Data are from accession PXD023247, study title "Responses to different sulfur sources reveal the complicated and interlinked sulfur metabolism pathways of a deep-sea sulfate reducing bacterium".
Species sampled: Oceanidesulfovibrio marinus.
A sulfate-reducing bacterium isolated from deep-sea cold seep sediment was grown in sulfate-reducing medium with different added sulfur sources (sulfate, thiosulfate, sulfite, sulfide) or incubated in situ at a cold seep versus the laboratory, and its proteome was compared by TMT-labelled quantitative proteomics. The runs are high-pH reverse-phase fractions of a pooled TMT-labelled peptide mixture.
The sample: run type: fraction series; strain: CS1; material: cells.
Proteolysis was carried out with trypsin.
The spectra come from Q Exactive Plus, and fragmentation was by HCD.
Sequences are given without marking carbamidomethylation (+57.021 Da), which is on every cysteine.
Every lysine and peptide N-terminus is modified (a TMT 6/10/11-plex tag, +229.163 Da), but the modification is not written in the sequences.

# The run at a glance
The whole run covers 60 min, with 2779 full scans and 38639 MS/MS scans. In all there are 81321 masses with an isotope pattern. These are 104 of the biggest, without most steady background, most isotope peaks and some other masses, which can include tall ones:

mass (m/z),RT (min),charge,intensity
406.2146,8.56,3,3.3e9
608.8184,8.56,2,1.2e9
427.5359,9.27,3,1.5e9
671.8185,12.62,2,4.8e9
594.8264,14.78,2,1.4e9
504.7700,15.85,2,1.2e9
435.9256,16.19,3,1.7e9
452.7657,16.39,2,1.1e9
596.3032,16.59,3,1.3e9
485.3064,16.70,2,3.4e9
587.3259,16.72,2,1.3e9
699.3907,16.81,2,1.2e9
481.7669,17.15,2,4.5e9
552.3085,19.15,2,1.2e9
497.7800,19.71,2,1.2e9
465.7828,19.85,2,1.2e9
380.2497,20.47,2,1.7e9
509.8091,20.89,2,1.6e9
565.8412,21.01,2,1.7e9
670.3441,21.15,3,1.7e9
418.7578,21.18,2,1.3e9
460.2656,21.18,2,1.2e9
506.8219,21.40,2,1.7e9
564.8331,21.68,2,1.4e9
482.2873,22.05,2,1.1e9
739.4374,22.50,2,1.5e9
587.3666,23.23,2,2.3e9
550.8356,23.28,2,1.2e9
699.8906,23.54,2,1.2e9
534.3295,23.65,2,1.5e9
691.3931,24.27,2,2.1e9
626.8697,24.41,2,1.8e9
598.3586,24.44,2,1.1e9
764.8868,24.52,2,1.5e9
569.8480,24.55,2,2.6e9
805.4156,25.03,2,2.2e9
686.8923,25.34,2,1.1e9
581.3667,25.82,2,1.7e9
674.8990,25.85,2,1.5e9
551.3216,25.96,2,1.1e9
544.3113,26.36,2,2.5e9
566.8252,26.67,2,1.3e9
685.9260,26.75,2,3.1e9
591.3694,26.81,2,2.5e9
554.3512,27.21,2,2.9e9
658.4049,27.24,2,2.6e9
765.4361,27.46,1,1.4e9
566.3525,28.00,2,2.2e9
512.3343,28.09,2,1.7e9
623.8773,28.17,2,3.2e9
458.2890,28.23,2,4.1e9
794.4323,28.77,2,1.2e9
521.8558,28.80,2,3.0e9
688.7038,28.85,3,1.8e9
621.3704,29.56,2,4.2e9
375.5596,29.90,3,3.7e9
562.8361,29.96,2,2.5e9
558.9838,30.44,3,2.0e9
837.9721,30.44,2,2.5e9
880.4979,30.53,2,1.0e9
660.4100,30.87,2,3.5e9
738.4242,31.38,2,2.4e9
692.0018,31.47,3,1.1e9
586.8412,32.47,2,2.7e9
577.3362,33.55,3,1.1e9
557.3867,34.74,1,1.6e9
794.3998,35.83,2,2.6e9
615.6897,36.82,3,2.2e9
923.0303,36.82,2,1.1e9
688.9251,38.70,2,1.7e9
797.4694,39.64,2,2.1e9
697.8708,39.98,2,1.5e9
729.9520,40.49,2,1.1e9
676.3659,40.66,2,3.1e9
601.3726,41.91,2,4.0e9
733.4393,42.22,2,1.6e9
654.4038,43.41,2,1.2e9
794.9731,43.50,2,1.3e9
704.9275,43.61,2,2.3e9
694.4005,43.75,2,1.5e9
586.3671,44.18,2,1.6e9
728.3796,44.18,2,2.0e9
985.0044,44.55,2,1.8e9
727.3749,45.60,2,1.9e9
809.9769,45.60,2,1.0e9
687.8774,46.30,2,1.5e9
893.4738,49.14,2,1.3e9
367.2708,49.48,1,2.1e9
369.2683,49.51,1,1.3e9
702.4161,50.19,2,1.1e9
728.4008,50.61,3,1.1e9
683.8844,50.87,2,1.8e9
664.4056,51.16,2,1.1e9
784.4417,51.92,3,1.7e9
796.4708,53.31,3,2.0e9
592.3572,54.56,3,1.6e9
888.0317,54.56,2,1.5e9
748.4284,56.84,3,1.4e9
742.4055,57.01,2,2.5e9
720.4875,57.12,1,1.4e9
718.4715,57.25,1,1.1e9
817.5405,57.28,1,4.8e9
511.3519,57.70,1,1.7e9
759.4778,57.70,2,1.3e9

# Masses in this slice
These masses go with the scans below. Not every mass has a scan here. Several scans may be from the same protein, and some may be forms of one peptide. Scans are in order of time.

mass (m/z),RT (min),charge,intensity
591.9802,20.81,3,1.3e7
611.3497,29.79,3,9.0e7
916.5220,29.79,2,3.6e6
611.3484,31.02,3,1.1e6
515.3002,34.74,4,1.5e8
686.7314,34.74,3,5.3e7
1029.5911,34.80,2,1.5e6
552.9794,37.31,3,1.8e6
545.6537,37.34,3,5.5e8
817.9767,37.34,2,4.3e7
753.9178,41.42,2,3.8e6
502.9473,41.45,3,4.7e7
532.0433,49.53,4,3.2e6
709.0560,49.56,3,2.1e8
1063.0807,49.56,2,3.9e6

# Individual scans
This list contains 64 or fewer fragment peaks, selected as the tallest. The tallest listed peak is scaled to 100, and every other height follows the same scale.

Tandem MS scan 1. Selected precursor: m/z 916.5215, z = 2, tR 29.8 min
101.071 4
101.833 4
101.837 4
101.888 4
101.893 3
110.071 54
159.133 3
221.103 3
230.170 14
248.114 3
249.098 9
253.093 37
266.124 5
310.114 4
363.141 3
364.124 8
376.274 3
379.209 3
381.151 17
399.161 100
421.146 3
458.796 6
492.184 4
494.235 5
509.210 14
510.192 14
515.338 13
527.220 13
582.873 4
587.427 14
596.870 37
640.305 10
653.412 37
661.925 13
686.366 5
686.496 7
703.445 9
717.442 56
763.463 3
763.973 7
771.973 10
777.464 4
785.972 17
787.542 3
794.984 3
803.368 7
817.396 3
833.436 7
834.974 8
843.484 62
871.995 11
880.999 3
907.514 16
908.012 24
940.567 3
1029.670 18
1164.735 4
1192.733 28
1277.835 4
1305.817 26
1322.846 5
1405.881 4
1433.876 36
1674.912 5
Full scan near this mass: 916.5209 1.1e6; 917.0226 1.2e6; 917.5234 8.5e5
Candidate: KVTELYLQHDGA - 0.99
Source protein: Fructose-1,6-bisphosphatase class 1 (fbp, A0A6P1ZK35)
Ions assigned:
101.071 4 Q immonium
101.833 4 ?
101.837 4 ?
101.888 4 ?
101.893 3 ?
110.071 54 H immonium
159.133 3 ?
221.103 3 ?
230.170 14 whole tag
248.114 3 ?
249.098 9 ?
253.093 37 int HD
266.124 5 int QH
310.114 4 int HDG
363.141 3 ?
364.124 8 ?
376.274 3 ?
379.209 3 int LQH
381.151 17 y4-H2O+
399.161 100 y4+
421.146 3 ?
458.796 6 ?
492.184 4 ?
494.235 5 int LQHD
509.210 14 y5-H2O+
510.192 14 y5-NH3+
515.338 13 ?
527.220 13 y5+
582.873 4 ?
587.427 14 b1+
596.870 37 b6++
640.305 10 y6+
653.412 37 b7++
661.925 13 ?
686.366 5 ?
686.496 7 b2+
703.445 9 ?
717.442 56 b8++
763.463 3 ?
763.973 7 ?
771.973 10 ?
777.464 4 b9-NH3++
785.972 17 b9++
787.542 3 b3+
794.984 3 ?
803.368 7 y7+
817.396 3 ?
833.436 7 ?
834.974 8 b10-NH3++
843.484 62 b10++
871.995 11 b11++
880.999 3 ?
907.514 16 prec-H2O++
908.012 24 prec-NH3++
940.567 3 ?
1029.670 18 b5+
1164.735 4 a6+
1192.733 28 b6+
1277.835 4 ?
1305.817 26 b7+
1322.846 5 ?
1405.881 4 a8+
1433.876 36 b8+
1674.912 5 ?

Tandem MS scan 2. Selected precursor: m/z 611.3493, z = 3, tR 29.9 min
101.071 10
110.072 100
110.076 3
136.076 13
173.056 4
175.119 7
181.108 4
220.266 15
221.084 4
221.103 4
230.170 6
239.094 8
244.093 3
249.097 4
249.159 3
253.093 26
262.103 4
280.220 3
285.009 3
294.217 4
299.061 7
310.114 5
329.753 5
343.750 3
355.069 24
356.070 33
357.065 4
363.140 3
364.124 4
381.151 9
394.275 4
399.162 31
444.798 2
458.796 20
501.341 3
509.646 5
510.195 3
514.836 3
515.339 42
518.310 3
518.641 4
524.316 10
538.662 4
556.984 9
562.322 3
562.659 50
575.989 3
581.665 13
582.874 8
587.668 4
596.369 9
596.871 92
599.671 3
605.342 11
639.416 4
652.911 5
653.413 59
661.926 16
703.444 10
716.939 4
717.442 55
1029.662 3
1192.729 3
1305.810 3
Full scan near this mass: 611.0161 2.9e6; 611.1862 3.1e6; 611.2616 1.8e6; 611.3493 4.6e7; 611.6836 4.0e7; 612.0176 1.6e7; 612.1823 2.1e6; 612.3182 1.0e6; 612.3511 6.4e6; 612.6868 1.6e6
Same neutral mass as scan 1, at another charge and at about the same time. The peaks in common include that scan's b5+, b6+, b6++, b7+, b7++, b8++ and y4+.
Candidate: KVTELYLQHDGA - 0.99
Source protein: Fructose-1,6-bisphosphatase class 1 (fbp, A0A6P1ZK35)
Ions assigned:
101.071 10 Q immonium
110.072 100 H immonium
110.076 3 ?
136.076 13 Y immonium
173.056 4 int DG
175.119 7 ?
181.108 4 ?
220.266 15 ?
221.084 4 ?
221.103 4 ?
230.170 6 whole tag
239.094 8 ?
244.093 3 y3-H2O+
249.097 4 ?
249.159 3 ?
253.093 26 int HD
262.103 4 y3+
280.220 3 ?
285.009 3 ?
294.217 4 b1++
299.061 7 ?
310.114 5 int HDG
329.753 5 ?
343.750 3 b2++
355.069 24 ?
356.070 33 ?
357.065 4 ?
363.140 3 ?
364.124 4 ?
381.151 9 y4-H2O+
394.275 4 b3++
399.162 31 y4+
444.798 2 ?
458.796 20 b4++
501.341 3 ?
509.646 5 ?
510.195 3 y5-NH3+
514.836 3 ?
515.339 42 b5++
518.310 3 ?
518.641 4 ?
524.316 10 ?
538.662 4 ?
556.984 9 ?
562.322 3 ?
562.659 50 ?
575.989 3 ?
581.665 13 ?
582.874 8 ?
587.668 4 ?
596.369 9 ?
596.871 92 b6++
599.671 3 ?
605.342 11 prec-H2O+++
639.416 4 ?
652.911 5 ?
653.413 59 b7++
661.926 16 ?
703.444 10 ?
716.939 4 ?
717.442 55 b8++
1029.662 3 b5+
1192.729 3 b6+
1305.810 3 b7+

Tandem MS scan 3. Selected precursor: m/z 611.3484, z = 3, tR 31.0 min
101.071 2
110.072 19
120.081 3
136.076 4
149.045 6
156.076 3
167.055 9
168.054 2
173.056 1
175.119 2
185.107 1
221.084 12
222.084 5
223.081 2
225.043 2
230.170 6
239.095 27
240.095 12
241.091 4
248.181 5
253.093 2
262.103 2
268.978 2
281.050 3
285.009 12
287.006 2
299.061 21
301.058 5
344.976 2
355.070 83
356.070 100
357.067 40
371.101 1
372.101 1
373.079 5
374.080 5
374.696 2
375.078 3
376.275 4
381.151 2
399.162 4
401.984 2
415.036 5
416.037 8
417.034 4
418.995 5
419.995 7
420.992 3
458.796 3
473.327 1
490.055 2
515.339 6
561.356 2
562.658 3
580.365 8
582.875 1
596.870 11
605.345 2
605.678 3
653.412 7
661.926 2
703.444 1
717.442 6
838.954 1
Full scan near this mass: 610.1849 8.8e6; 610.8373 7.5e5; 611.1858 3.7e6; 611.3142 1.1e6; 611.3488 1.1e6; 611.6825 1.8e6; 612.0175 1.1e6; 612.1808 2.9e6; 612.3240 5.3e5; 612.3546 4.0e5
Same precursor as scan 2. Shared peaks include that scan's b4++, b5++, b6++, b7++, b8++, y3+ and y4+.
Candidate: KVTELYLQHDGA - 0.90
Source protein: Fructose-1,6-bisphosphatase class 1 (fbp, A0A6P1ZK35)
Ions assigned:
101.071 2 Q immonium
110.072 19 H immonium
120.081 3 ?
136.076 4 Y immonium
149.045 6 ?
156.076 3 ?
167.055 9 ?
168.054 2 ?
173.056 1 ?
175.119 2 ?
185.107 1 ?
221.084 12 ?
222.084 5 ?
223.081 2 ?
225.043 2 ?
230.170 6 whole tag
239.095 27 ?
240.095 12 ?
241.091 4 ?
248.181 5 ?
253.093 2 ?
262.103 2 y3+
268.978 2 ?
281.050 3 ?
285.009 12 ?
287.006 2 ?
299.061 21 ?
301.058 5 ?
344.976 2 ?
355.070 83 ?
356.070 100 ?
357.067 40 ?
371.101 1 ?
372.101 1 ?
373.079 5 ?
374.080 5 ?
374.696 2 ?
375.078 3 ?
376.275 4 ?
381.151 2 y4-H2O+
399.162 4 y4+
401.984 2 ?
415.036 5 ?
416.037 8 ?
417.034 4 ?
418.995 5 ?
419.995 7 ?
420.992 3 ?
458.796 3 b4++
473.327 1 ?
490.055 2 ?
515.339 6 b5++
561.356 2 ?
562.658 3 ?
580.365 8 ?
582.875 1 ?
596.870 11 b6++
605.345 2 prec-H2O+++
605.678 3 prec-NH3+++
653.412 7 b7++
661.926 2 ?
703.444 1 ?
717.442 6 b8++
838.954 1 ?

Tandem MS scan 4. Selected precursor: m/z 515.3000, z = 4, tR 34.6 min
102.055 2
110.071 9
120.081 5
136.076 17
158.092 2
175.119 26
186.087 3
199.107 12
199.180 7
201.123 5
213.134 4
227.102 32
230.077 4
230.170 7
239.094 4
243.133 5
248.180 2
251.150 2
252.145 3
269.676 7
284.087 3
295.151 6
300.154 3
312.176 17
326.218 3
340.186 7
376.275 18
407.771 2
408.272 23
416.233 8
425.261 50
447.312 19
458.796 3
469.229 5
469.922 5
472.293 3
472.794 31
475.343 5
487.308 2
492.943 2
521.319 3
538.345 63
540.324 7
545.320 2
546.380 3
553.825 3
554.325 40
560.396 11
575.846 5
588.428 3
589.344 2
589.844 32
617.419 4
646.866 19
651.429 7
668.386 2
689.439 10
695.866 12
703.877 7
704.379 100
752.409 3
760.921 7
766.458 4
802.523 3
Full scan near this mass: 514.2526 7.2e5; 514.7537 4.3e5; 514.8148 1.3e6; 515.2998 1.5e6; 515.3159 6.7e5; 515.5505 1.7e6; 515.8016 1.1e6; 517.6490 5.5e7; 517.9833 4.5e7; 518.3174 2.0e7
Candidate: KLDEYANDIIIHR - 0.99
Source protein: Fructose-1,6-bisphosphatase class 1 (fbp, A0A6P1ZK35)
Ions assigned:
102.055 2 E immonium
110.071 9 H immonium
120.081 5 ?
136.076 17 Y immonium
158.092 2 y1-NH3+
175.119 26 y1+
186.087 3 int AN
199.107 12 ?
199.180 7 ?
201.123 5 ?
213.134 4 y3++
227.102 32 ?
230.077 4 int ND
230.170 7 whole tag
239.094 4 ?
243.133 5 ?
248.180 2 ?
251.150 2 int IH
252.145 3 ?
269.676 7 y4++
284.087 3 ?
295.151 6 y2-NH3+
300.154 3 ?
312.176 17 y2+
326.218 3 y5++
340.186 7 ?
376.275 18 ?
407.771 2 ?
408.272 23 b3++
416.233 8 ?
425.261 50 y3+
447.312 19 ?
458.796 3 ?
469.229 5 ?
469.922 5 ?
472.293 3 ?
472.794 31 b4++
475.343 5 ?
487.308 2 ?
492.943 2 ?
521.319 3 y4-NH3+
538.345 63 y4+
540.324 7 ?
545.320 2 b5-H2O++
546.380 3 ?
553.825 3 ?
554.325 40 b5++
560.396 11 ?
575.846 5 ?
588.428 3 ?
589.344 2 ?
589.844 32 b6++
617.419 4 ?
646.866 19 b7++
651.429 7 y5+
668.386 2 ?
689.439 10 ?
695.866 12 b8-NH3++
703.877 7 ?
704.379 100 b8++
752.409 3 b9-NH3++
760.921 7 b9++
766.458 4 y6+
802.523 3 ?

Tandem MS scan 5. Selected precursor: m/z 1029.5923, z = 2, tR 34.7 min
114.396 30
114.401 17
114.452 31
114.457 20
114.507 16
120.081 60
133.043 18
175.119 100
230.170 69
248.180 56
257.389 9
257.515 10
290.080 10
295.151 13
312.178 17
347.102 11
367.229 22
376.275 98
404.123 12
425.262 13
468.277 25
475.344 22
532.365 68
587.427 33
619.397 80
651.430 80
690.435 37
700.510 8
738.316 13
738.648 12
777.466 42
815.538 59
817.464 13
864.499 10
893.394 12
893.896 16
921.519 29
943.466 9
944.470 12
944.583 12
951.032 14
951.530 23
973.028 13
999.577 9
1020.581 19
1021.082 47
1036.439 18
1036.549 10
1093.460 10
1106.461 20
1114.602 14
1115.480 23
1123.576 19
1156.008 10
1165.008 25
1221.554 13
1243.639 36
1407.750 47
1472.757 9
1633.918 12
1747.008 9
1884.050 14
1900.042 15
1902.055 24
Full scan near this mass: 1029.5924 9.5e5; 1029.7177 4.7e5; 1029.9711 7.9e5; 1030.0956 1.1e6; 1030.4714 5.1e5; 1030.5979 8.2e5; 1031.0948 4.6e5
The same neutral mass as scan 4, at another charge and at about the same time. Shared peaks include that scan's y1+, y2+, y3+ and y5+.
Candidate: KLDEYANDIIIHR - 0.99
Source protein: Fructose-1,6-bisphosphatase class 1 (fbp, A0A6P1ZK35)
Ions assigned:
114.396 30 ?
114.401 17 ?
114.452 31 ?
114.457 20 ?
114.507 16 ?
120.081 60 ?
133.043 18 ?
175.119 100 y1+
230.170 69 whole tag
248.180 56 ?
257.389 9 ?
257.515 10 ?
290.080 10 ?
295.151 13 y2-NH3+
312.178 17 y2+
347.102 11 ?
367.229 22 ?
376.275 98 ?
404.123 12 ?
425.262 13 y3+
468.277 25 ?
475.344 22 ?
532.365 68 ?
587.427 33 b1+
619.397 80 ?
651.430 80 y5+
690.435 37 ?
700.510 8 b2+
738.316 13 ?
738.648 12 ?
777.466 42 ?
815.538 59 b3+
817.464 13 b10++
864.499 10 ?
893.394 12 ?
893.896 16 ?
921.519 29 ?
943.466 9 ?
944.470 12 ?
944.583 12 b4+
951.032 14 ?
951.530 23 y8+
973.028 13 ?
999.577 9 ?
1020.581 19 prec-H2O++
1021.082 47 prec-NH3++
1036.439 18 ?
1036.549 10 ?
1093.460 10 ?
1106.461 20 ?
1114.602 14 y9+
1115.480 23 ?
1123.576 19 ?
1156.008 10 ?
1165.008 25 ?
1221.554 13 ?
1243.639 36 y10+
1407.750 47 b8+
1472.757 9 ?
1633.918 12 b10+
1747.008 9 b11+
1884.050 14 b12+
1900.042 15 ?
1902.055 24 ?

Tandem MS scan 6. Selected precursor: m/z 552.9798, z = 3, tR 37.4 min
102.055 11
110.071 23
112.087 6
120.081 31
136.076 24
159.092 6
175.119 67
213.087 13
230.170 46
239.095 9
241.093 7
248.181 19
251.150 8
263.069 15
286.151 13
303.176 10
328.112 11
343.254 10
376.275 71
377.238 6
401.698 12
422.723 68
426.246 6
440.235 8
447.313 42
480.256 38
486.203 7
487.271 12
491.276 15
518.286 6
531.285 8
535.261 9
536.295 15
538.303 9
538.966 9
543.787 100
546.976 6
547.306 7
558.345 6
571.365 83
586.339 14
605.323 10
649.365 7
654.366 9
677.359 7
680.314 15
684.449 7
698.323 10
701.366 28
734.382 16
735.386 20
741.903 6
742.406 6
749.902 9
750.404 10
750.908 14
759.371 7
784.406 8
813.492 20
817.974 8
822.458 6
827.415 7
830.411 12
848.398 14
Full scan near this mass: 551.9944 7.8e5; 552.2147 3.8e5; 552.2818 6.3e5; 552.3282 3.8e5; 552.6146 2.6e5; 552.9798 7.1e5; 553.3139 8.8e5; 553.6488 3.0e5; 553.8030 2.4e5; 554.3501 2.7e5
Candidate: ILDIEPTAIHQR, carrying a sodium ion in place of a proton (+21.982 Da) at an undetermined site - 0.90
Source protein: Fructose-1,6-bisphosphatase class 1 (fbp, A0A6P1ZK35)
Ions assigned:
102.055 11 ?
110.071 23 H immonium
112.087 6 R-NH3 immonium
120.081 31 ?
136.076 24 ?
159.092 6 ?
175.119 67 y1+
213.087 13 ?
230.170 46 whole tag
239.095 9 ?
241.093 7 ?
248.181 19 ?
251.150 8 ?
263.069 15 ?
286.151 13 y2-NH3+
303.176 10 y2+
328.112 11 ?
343.254 10 b1+
376.275 71 ?
377.238 6 ?
401.698 12 ?
422.723 68 ?
426.246 6 ?
440.235 8 y3+
447.313 42 ?
480.256 38 ?
486.203 7 ?
487.271 12 ?
491.276 15 ?
518.286 6 ?
531.285 8 ?
535.261 9 ?
536.295 15 y4-NH3+
538.303 9 ?
538.966 9 ?
543.787 100 y9++
546.976 6 prec-H2O+++
547.306 7 prec-NH3+++
558.345 6 ?
571.365 83 b3+
586.339 14 ?
605.323 10 ?
649.365 7 ?
654.366 9 ?
677.359 7 ?
680.314 15 ?
684.449 7 b4+
698.323 10 ?
701.366 28 ?
734.382 16 ?
735.386 20 ?
741.903 6 b11++
742.406 6 b11++ isotope
749.902 9 ?
750.404 10 ?
750.908 14 ?
759.371 7 ?
784.406 8 ?
813.492 20 ?
817.974 8 ?
822.458 6 y7+
827.415 7 ?
830.411 12 ?
848.398 14 ?

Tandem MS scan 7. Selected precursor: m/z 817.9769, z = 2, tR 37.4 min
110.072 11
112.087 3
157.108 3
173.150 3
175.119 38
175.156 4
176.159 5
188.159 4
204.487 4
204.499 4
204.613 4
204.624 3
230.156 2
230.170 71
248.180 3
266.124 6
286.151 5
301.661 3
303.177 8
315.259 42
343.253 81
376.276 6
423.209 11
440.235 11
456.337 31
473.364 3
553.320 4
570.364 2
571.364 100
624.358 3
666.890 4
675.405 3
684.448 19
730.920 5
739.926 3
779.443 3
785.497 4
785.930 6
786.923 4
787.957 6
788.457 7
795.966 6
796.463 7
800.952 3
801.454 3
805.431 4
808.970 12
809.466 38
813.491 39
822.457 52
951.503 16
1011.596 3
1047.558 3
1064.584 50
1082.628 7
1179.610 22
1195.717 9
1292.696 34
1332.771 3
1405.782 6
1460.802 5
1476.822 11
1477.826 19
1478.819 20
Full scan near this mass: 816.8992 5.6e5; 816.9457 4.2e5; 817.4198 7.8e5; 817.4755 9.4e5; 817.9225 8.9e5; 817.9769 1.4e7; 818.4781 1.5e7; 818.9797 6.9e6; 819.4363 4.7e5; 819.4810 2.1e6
Against scan 6, the neutral mass is about 21.98 Da lighter. Shared peaks include that scan's b1+, b3+, b4+, y1+, y2+, y3+ and y7+. Moved by the same mass, divided by the ion's charge: scan 6's b11++ to 730.920.
Candidate: ILDIEPTAIHQR - 0.99
Source protein: Fructose-1,6-bisphosphatase class 1 (fbp, A0A6P1ZK35)
Ions assigned:
110.072 11 H immonium
112.087 3 R-NH3 immonium
157.108 3 y1-H2O+
173.150 3 ?
175.119 38 y1+
175.156 4 ?
176.159 5 ?
188.159 4 ?
204.487 4 ?
204.499 4 ?
204.613 4 ?
204.624 3 ?
230.156 2 ?
230.170 71 whole tag
248.180 3 ?
266.124 6 int HQ
286.151 5 y2-NH3+
301.661 3 ?
303.177 8 y2+
315.259 42 a1+
343.253 81 b1+
376.276 6 ?
423.209 11 y3-NH3+
440.235 11 y3+
456.337 31 b2+
473.364 3 ?
553.320 4 y4+
570.364 2 ?
571.364 100 b3+
624.358 3 y5+
666.890 4 b10++
675.405 3 ?
684.448 19 b4+
730.920 5 b11++
739.926 3 ?
779.443 3 ?
785.497 4 a5+
785.930 6 ?
786.923 4 ?
787.957 6 ?
788.457 7 ?
795.966 6 ?
796.463 7 ?
800.952 3 ?
801.454 3 ?
805.431 4 y7-NH3+
808.970 12 prec-H2O++
809.466 38 prec-NH3++
813.491 39 b5+
822.457 52 y7+
951.503 16 y8+
1011.596 3 b7+
1047.558 3 y9-NH3+
1064.584 50 y9+
1082.628 7 b8+
1179.610 22 y10+
1195.717 9 b9+
1292.696 34 y11+
1332.771 3 b10+
1405.782 6 ?
1460.802 5 ?
1476.822 11 ?
1477.826 19 ?
1478.819 20 ?

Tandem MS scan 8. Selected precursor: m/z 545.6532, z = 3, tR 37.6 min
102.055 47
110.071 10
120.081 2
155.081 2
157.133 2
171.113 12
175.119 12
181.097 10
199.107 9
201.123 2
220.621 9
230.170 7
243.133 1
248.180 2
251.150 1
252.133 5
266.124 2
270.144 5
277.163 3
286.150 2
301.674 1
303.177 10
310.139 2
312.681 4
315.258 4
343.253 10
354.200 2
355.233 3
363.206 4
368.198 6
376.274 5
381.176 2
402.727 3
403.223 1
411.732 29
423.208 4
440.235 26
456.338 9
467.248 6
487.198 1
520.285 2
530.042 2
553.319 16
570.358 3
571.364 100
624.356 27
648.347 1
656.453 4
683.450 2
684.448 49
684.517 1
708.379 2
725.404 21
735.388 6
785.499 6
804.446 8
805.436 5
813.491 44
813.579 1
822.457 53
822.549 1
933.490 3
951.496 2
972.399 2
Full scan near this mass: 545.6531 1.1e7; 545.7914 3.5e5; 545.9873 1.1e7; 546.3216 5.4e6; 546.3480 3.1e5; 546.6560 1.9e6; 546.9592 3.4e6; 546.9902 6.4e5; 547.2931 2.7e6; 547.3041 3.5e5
Same neutral mass as scan 7, at another charge and at about the same time. The peaks in common include scan 7's b5+, y1+, y2+, y3+, y4+, y5+, y7+ and y8+.
Candidate: ILDIEPTAIHQR - 0.99
Source protein: Fructose-1,6-bisphosphatase class 1 (fbp, A0A6P1ZK35)
Ions assigned:
102.055 47 E immonium
110.071 10 H immonium
120.081 2 ?
155.081 2 ?
157.133 2 ?
171.113 12 int PT-CO
175.119 12 y1+
181.097 10 int PT-H2O
199.107 9 int PT
201.123 2 ?
220.621 9 y3++
230.170 7 whole tag
243.133 1 int IE
248.180 2 ?
251.150 1 int IH
252.133 5 int PTA-H2O
266.124 2 int HQ
270.144 5 int PTA
277.163 3 y4++
286.150 2 y2-NH3+
301.674 1 ?
303.177 10 y2+
310.139 2 ?
312.681 4 y5++
315.258 4 a1+
343.253 10 b1+
354.200 2 y6-H2O++
355.233 3 ?
363.206 4 y6++
368.198 6 ?
376.274 5 ?
381.176 2 ?
402.727 3 y7-H2O++
403.223 1 y7-NH3++
411.732 29 y7++
423.208 4 y3-NH3+
440.235 26 y3+
456.338 9 b2+
467.248 6 y8-H2O++
487.198 1 ?
520.285 2 int PTAIH
530.042 2 ?
553.319 16 y4+
570.358 3 ?
571.364 100 b3+
624.356 27 y5+
648.347 1 int PTAIHQ
656.453 4 a4+
683.450 2 ?
684.448 49 b4+
684.517 1 ?
708.379 2 y6-NH3+
725.404 21 y6+
735.388 6 ?
785.499 6 a5+
804.446 8 y7-H2O+
805.436 5 y7-NH3+
813.491 44 b5+
813.579 1 ?
822.457 53 y7+
822.549 1 ?
933.490 3 y8-H2O+
951.496 2 y8+
972.399 2 ?

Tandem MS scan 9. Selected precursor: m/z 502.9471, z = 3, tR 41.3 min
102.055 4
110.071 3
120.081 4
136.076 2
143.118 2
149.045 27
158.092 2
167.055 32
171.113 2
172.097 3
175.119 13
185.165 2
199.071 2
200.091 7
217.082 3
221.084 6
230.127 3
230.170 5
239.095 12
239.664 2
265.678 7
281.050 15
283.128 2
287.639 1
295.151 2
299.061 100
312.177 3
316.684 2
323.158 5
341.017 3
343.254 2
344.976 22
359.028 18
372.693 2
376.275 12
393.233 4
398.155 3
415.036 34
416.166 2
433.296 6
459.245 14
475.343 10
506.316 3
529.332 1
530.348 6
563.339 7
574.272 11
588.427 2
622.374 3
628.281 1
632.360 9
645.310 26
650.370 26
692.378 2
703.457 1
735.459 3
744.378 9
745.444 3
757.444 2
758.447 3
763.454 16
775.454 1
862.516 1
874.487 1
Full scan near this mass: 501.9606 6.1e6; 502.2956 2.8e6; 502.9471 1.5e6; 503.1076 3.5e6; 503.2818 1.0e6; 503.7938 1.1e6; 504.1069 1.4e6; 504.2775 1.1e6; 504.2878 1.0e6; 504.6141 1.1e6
Candidate: YIGSLVADFHR - 0.99
Source protein: Fructose-1,6-bisphosphatase class 1 (fbp, A0A6P1ZK35)
Ions assigned:
102.055 4 ?
110.071 3 H immonium
120.081 4 F immonium
136.076 2 Y immonium
143.118 2 ?
149.045 27 ?
158.092 2 y1-NH3+
167.055 32 ?
171.113 2 ?
172.097 3 ?
175.119 13 y1+
185.165 2 ?
199.071 2 ?
200.091 7 ?
217.082 3 ?
221.084 6 ?
230.127 3 y3++
230.170 5 whole tag
239.095 12 ?
239.664 2 ?
265.678 7 ?
281.050 15 ?
283.128 2 ?
287.639 1 y4++
295.151 2 y2-NH3+
299.061 100 ?
312.177 3 y2+
316.684 2 ?
323.158 5 y5++
341.017 3 ?
343.254 2 ?
344.976 22 ?
359.028 18 ?
372.693 2 y6++
376.275 12 ?
393.233 4 b1+
398.155 3 ?
415.036 34 ?
416.166 2 ?
433.296 6 ?
459.245 14 y3+
475.343 10 ?
506.316 3 b2+
529.332 1 ?
530.348 6 ?
563.339 7 b3+
574.272 11 y4+
588.427 2 ?
622.374 3 a4+
628.281 1 y5-NH3+
632.360 9 b4-H2O+
645.310 26 y5+
650.370 26 b4+
692.378 2 ?
703.457 1 ?
735.459 3 a5+
744.378 9 y6+
745.444 3 b5-H2O+
757.444 2 ?
758.447 3 ?
763.454 16 b5+
775.454 1 ?
862.516 1 b6+
874.487 1 ?

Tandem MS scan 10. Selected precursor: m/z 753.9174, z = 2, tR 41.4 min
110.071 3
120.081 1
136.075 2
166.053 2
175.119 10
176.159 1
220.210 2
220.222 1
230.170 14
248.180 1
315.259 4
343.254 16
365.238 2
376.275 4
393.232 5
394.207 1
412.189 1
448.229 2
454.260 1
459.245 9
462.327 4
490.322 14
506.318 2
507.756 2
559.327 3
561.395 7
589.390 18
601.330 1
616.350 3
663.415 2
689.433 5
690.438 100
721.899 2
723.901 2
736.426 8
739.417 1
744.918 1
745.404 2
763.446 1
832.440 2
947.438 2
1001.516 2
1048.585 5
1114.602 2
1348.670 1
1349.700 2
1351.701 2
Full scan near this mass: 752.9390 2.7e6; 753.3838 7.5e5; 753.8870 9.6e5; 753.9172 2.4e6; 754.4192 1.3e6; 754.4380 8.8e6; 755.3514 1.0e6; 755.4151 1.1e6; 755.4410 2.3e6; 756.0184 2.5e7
The same neutral mass as scan 9, in a different charge state and at about the same time. The peaks in common include that scan's b1+, b2+, b5+, y1+ and y3+.
Candidate: YIGSLVADFHR - 0.99
Source protein: Fructose-1,6-bisphosphatase class 1 (fbp, A0A6P1ZK35)
Ions assigned:
110.071 3 H immonium
120.081 1 F immonium
136.075 2 Y immonium
166.053 2 ?
175.119 10 y1+
176.159 1 ?
220.210 2 ?
220.222 1 ?
230.170 14 whole tag
248.180 1 ?
315.259 4 ?
343.254 16 ?
365.238 2 a1+
376.275 4 ?
393.232 5 b1+
394.207 1 ?
412.189 1 ?
448.229 2 ?
454.260 1 ?
459.245 9 y3+
462.327 4 ?
490.322 14 ?
506.318 2 b2+
507.756 2 ?
559.327 3 ?
561.395 7 ?
589.390 18 ?
601.330 1 ?
616.350 3 ?
663.415 2 ?
689.433 5 ?
690.438 100 ?
721.899 2 ?
723.901 2 ?
736.426 8 ?
739.417 1 ?
744.918 1 prec-H2O++
745.404 2 prec-NH3++
763.446 1 b5+
832.440 2 ?
947.438 2 ?
1001.516 2 y9+
1048.585 5 b8+
1114.602 2 y10+
1348.670 1 ?
1349.700 2 ?
1351.701 2 ?

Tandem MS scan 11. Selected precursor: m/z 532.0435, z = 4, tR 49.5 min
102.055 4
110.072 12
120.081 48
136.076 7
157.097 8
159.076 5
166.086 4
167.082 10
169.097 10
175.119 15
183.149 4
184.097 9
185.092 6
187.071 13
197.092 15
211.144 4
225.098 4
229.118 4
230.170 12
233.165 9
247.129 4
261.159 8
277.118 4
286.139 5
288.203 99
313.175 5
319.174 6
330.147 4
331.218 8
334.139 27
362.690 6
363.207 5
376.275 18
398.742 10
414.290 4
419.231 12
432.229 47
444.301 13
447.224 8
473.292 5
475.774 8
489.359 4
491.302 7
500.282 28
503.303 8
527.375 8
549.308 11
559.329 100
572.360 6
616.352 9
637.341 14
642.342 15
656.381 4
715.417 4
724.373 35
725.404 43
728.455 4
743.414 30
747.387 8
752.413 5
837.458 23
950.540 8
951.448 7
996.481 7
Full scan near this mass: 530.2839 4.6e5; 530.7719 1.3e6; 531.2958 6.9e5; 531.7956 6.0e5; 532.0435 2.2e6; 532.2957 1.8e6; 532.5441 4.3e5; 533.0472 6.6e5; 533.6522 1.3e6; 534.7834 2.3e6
Candidate: TLDPSVGEFLLSHPDIR - 0.99
Source protein: Fructose-1,6-bisphosphatase class 1 (fbp, A0A6P1ZK35)
Ions assigned:
102.055 4 E immonium
110.072 12 H immonium
120.081 48 F immonium
136.076 7 ?
157.097 8 int VG
159.076 5 int GE-CO
166.086 4 ?
167.082 10 int PS-H2O
169.097 10 ?
175.119 15 y1+
183.149 4 ?
184.097 9 ?
185.092 6 int PS
187.071 13 int GE
197.092 15 ?
211.144 4 ?
225.098 4 int SH
229.118 4 int LD
230.170 12 whole tag
233.165 9 int FL-CO
247.129 4 ?
261.159 8 int FL
277.118 4 int EF
286.139 5 int VGE
288.203 99 y2+
313.175 5 ?
319.174 6 y5++
330.147 4 ?
331.218 8 b1+
334.139 27 int GEF
362.690 6 y6++
363.207 5 ?
376.275 18 ?
398.742 10 ?
414.290 4 ?
419.231 12 y7++
432.229 47 ?
444.301 13 b2+
447.224 8 int GEFL
473.292 5 ?
475.774 8 y8++
489.359 4 ?
491.302 7 ?
500.282 28 y4+
503.303 8 ?
527.375 8 ?
549.308 11 y9++
559.329 100 b3+
572.360 6 ?
616.352 9 ?
637.341 14 y5+
642.342 15 y11++
656.381 4 b4+
715.417 4 a5+
724.373 35 y6+
725.404 43 b5-H2O+
728.455 4 ?
743.414 30 b5+
747.387 8 ?
752.413 5 ?
837.458 23 y7+
950.540 8 y8+
951.448 7 ?
996.481 7 ?

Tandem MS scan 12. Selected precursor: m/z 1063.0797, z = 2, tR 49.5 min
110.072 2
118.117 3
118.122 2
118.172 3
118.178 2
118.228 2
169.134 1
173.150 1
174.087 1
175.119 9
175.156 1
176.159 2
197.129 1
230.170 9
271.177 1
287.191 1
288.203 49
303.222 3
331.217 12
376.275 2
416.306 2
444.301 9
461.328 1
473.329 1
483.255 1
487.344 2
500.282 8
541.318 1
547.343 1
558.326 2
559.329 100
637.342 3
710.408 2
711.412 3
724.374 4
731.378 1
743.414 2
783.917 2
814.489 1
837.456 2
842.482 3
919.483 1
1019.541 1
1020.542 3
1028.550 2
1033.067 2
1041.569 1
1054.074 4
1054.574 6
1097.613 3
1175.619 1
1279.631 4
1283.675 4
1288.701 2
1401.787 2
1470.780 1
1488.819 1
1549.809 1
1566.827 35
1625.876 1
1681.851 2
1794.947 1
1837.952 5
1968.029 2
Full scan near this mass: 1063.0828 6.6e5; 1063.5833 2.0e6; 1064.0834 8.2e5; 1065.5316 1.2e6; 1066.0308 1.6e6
The same neutral mass as scan 11, in a different charge state and at about the same time. Recurring here: that scan's b3+, b5+, y1+, y2+, y4+, y5+, y6+ and y7+.
Candidate: TLDPSVGEFLLSHPDIR - 0.99
Source protein: Fructose-1,6-bisphosphatase class 1 (fbp, A0A6P1ZK35)
Ions assigned:
110.072 2 H immonium
118.117 3 ?
118.122 2 ?
118.172 3 ?
118.178 2 ?
118.228 2 ?
169.134 1 ?
173.150 1 ?
174.087 1 ?
175.119 9 y1+
175.156 1 ?
176.159 2 ?
197.129 1 ?
230.170 9 whole tag
271.177 1 y2-NH3+
287.191 1 ?
288.203 49 y2+
303.222 3 a1+
331.217 12 b1+
376.275 2 ?
416.306 2 a2+
444.301 9 b2+
461.328 1 ?
473.329 1 ?
483.255 1 y4-NH3+
487.344 2 ?
500.282 8 y4+
541.318 1 b3-H2O+
547.343 1 ?
558.326 2 ?
559.329 100 b3+
637.342 3 y5+
710.408 2 ?
711.412 3 ?
724.374 4 y6+
731.378 1 ?
743.414 2 b5+
783.917 2 y14++
814.489 1 a6+
837.456 2 y7+
842.482 3 b6+
919.483 1 b15++
1019.541 1 ?
1020.542 3 ?
1028.550 2 b8+
1033.067 2 ?
1041.569 1 ?
1054.074 4 prec-H2O++
1054.574 6 prec-NH3++
1097.613 3 y9+
1175.619 1 b9+
1279.631 4 ?
1283.675 4 y11+
1288.701 2 b10+
1401.787 2 b11+
1470.780 1 ?
1488.819 1 b12+
1549.809 1 y14-NH3+
1566.827 35 y14+
1625.876 1 b13+
1681.851 2 y15+
1794.947 1 y16+
1837.952 5 b15+
1968.029 2 ?

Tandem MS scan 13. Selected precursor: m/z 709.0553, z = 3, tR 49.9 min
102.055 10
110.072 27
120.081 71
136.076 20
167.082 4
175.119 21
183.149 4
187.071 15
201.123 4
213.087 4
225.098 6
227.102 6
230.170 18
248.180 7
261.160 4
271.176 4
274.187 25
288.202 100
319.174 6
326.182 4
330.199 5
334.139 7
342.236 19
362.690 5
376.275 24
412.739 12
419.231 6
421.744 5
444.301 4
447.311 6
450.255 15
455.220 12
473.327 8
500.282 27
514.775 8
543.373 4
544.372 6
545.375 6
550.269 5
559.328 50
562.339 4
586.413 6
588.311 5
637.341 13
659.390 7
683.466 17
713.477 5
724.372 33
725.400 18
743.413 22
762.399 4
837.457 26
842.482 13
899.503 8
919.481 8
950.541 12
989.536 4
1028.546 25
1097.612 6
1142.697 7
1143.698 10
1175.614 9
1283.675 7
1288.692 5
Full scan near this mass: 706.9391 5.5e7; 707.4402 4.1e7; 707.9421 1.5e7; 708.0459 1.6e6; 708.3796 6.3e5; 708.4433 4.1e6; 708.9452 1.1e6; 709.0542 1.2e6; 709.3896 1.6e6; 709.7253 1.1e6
Same neutral mass as scan 12, at another charge and at about the same time. The peaks in common include scan 12's y1+, y2+, y4+, y5+, y6+, y7+, y9+ and y11+.
Candidate: TLDPSVGEFLLSHPDIR - 0.99
Source protein: Fructose-1,6-bisphosphatase class 1 (fbp, A0A6P1ZK35)
Ions assigned:
102.055 10 E immonium
110.072 27 H immonium
120.081 71 F immonium
136.076 20 ?
167.082 4 ?
175.119 21 y1+
183.149 4 ?
187.071 15 int GE
201.123 4 int LS
213.087 4 int DP
225.098 6 int SH
227.102 6 ?
230.170 18 whole tag
248.180 7 ?
261.160 4 int FL
271.176 4 y2-NH3+
274.187 25 ?
288.202 100 y2+
319.174 6 y5++
326.182 4 ?
330.199 5 ?
334.139 7 int GEF
342.236 19 ?
362.690 5 y6++
376.275 24 ?
412.739 12 ?
419.231 6 y7++
421.744 5 ?
444.301 4 b2+
447.311 6 ?
450.255 15 ?
455.220 12 ?
473.327 8 ?
500.282 27 y4+
514.775 8 ?
543.373 4 ?
544.372 6 ?
545.375 6 ?
550.269 5 ?
559.328 50 b3+
562.339 4 ?
586.413 6 ?
588.311 5 ?
637.341 13 y5+
659.390 7 ?
683.466 17 ?
713.477 5 ?
724.372 33 y6+
725.400 18 b5-H2O+
743.413 22 b5+
762.399 4 ?
837.457 26 y7+
842.482 13 b6+
899.503 8 b7+
919.481 8 b15++
950.541 12 y8+
989.536 4 ?
1028.546 25 b8+
1097.612 6 y9+
1142.697 7 ?
1143.698 10 ?
1175.614 9 b9+
1283.675 7 y11+
1288.692 5 b10+

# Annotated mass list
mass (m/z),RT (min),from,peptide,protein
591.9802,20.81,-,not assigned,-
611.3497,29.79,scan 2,KVTELYLQHDGA,fbp
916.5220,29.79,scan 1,KVTELYLQHDGA,fbp
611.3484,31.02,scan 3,KVTELYLQHDGA,fbp
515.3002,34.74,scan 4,KLDEYANDIIIHR,fbp
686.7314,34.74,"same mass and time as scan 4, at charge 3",KLDEYANDIIIHR,fbp
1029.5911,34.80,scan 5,KLDEYANDIIIHR,fbp
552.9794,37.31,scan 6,ILDIEPTAIHQR + a sodium ion in place of a proton (+21.982 Da) (site open),fbp
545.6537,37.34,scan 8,ILDIEPTAIHQR,fbp
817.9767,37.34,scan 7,ILDIEPTAIHQR,fbp
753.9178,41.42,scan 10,YIGSLVADFHR,fbp
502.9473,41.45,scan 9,YIGSLVADFHR,fbp
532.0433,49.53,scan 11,TLDPSVGEFLLSHPDIR,fbp
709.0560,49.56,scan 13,TLDPSVGEFLLSHPDIR,fbp
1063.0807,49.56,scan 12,TLDPSVGEFLLSHPDIR,fbp

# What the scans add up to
- Scans 1, 2, 3, 4, 5, 6, 7, 8, 9, 10, 11, 12 and 13: 5 peptides of Fructose-1,6-bisphosphatase class 1 (fbp, A0A6P1ZK35). These scans cover residues 69-81, 185-201, 245-255, 306-317 and 330-341 of its 341 residues.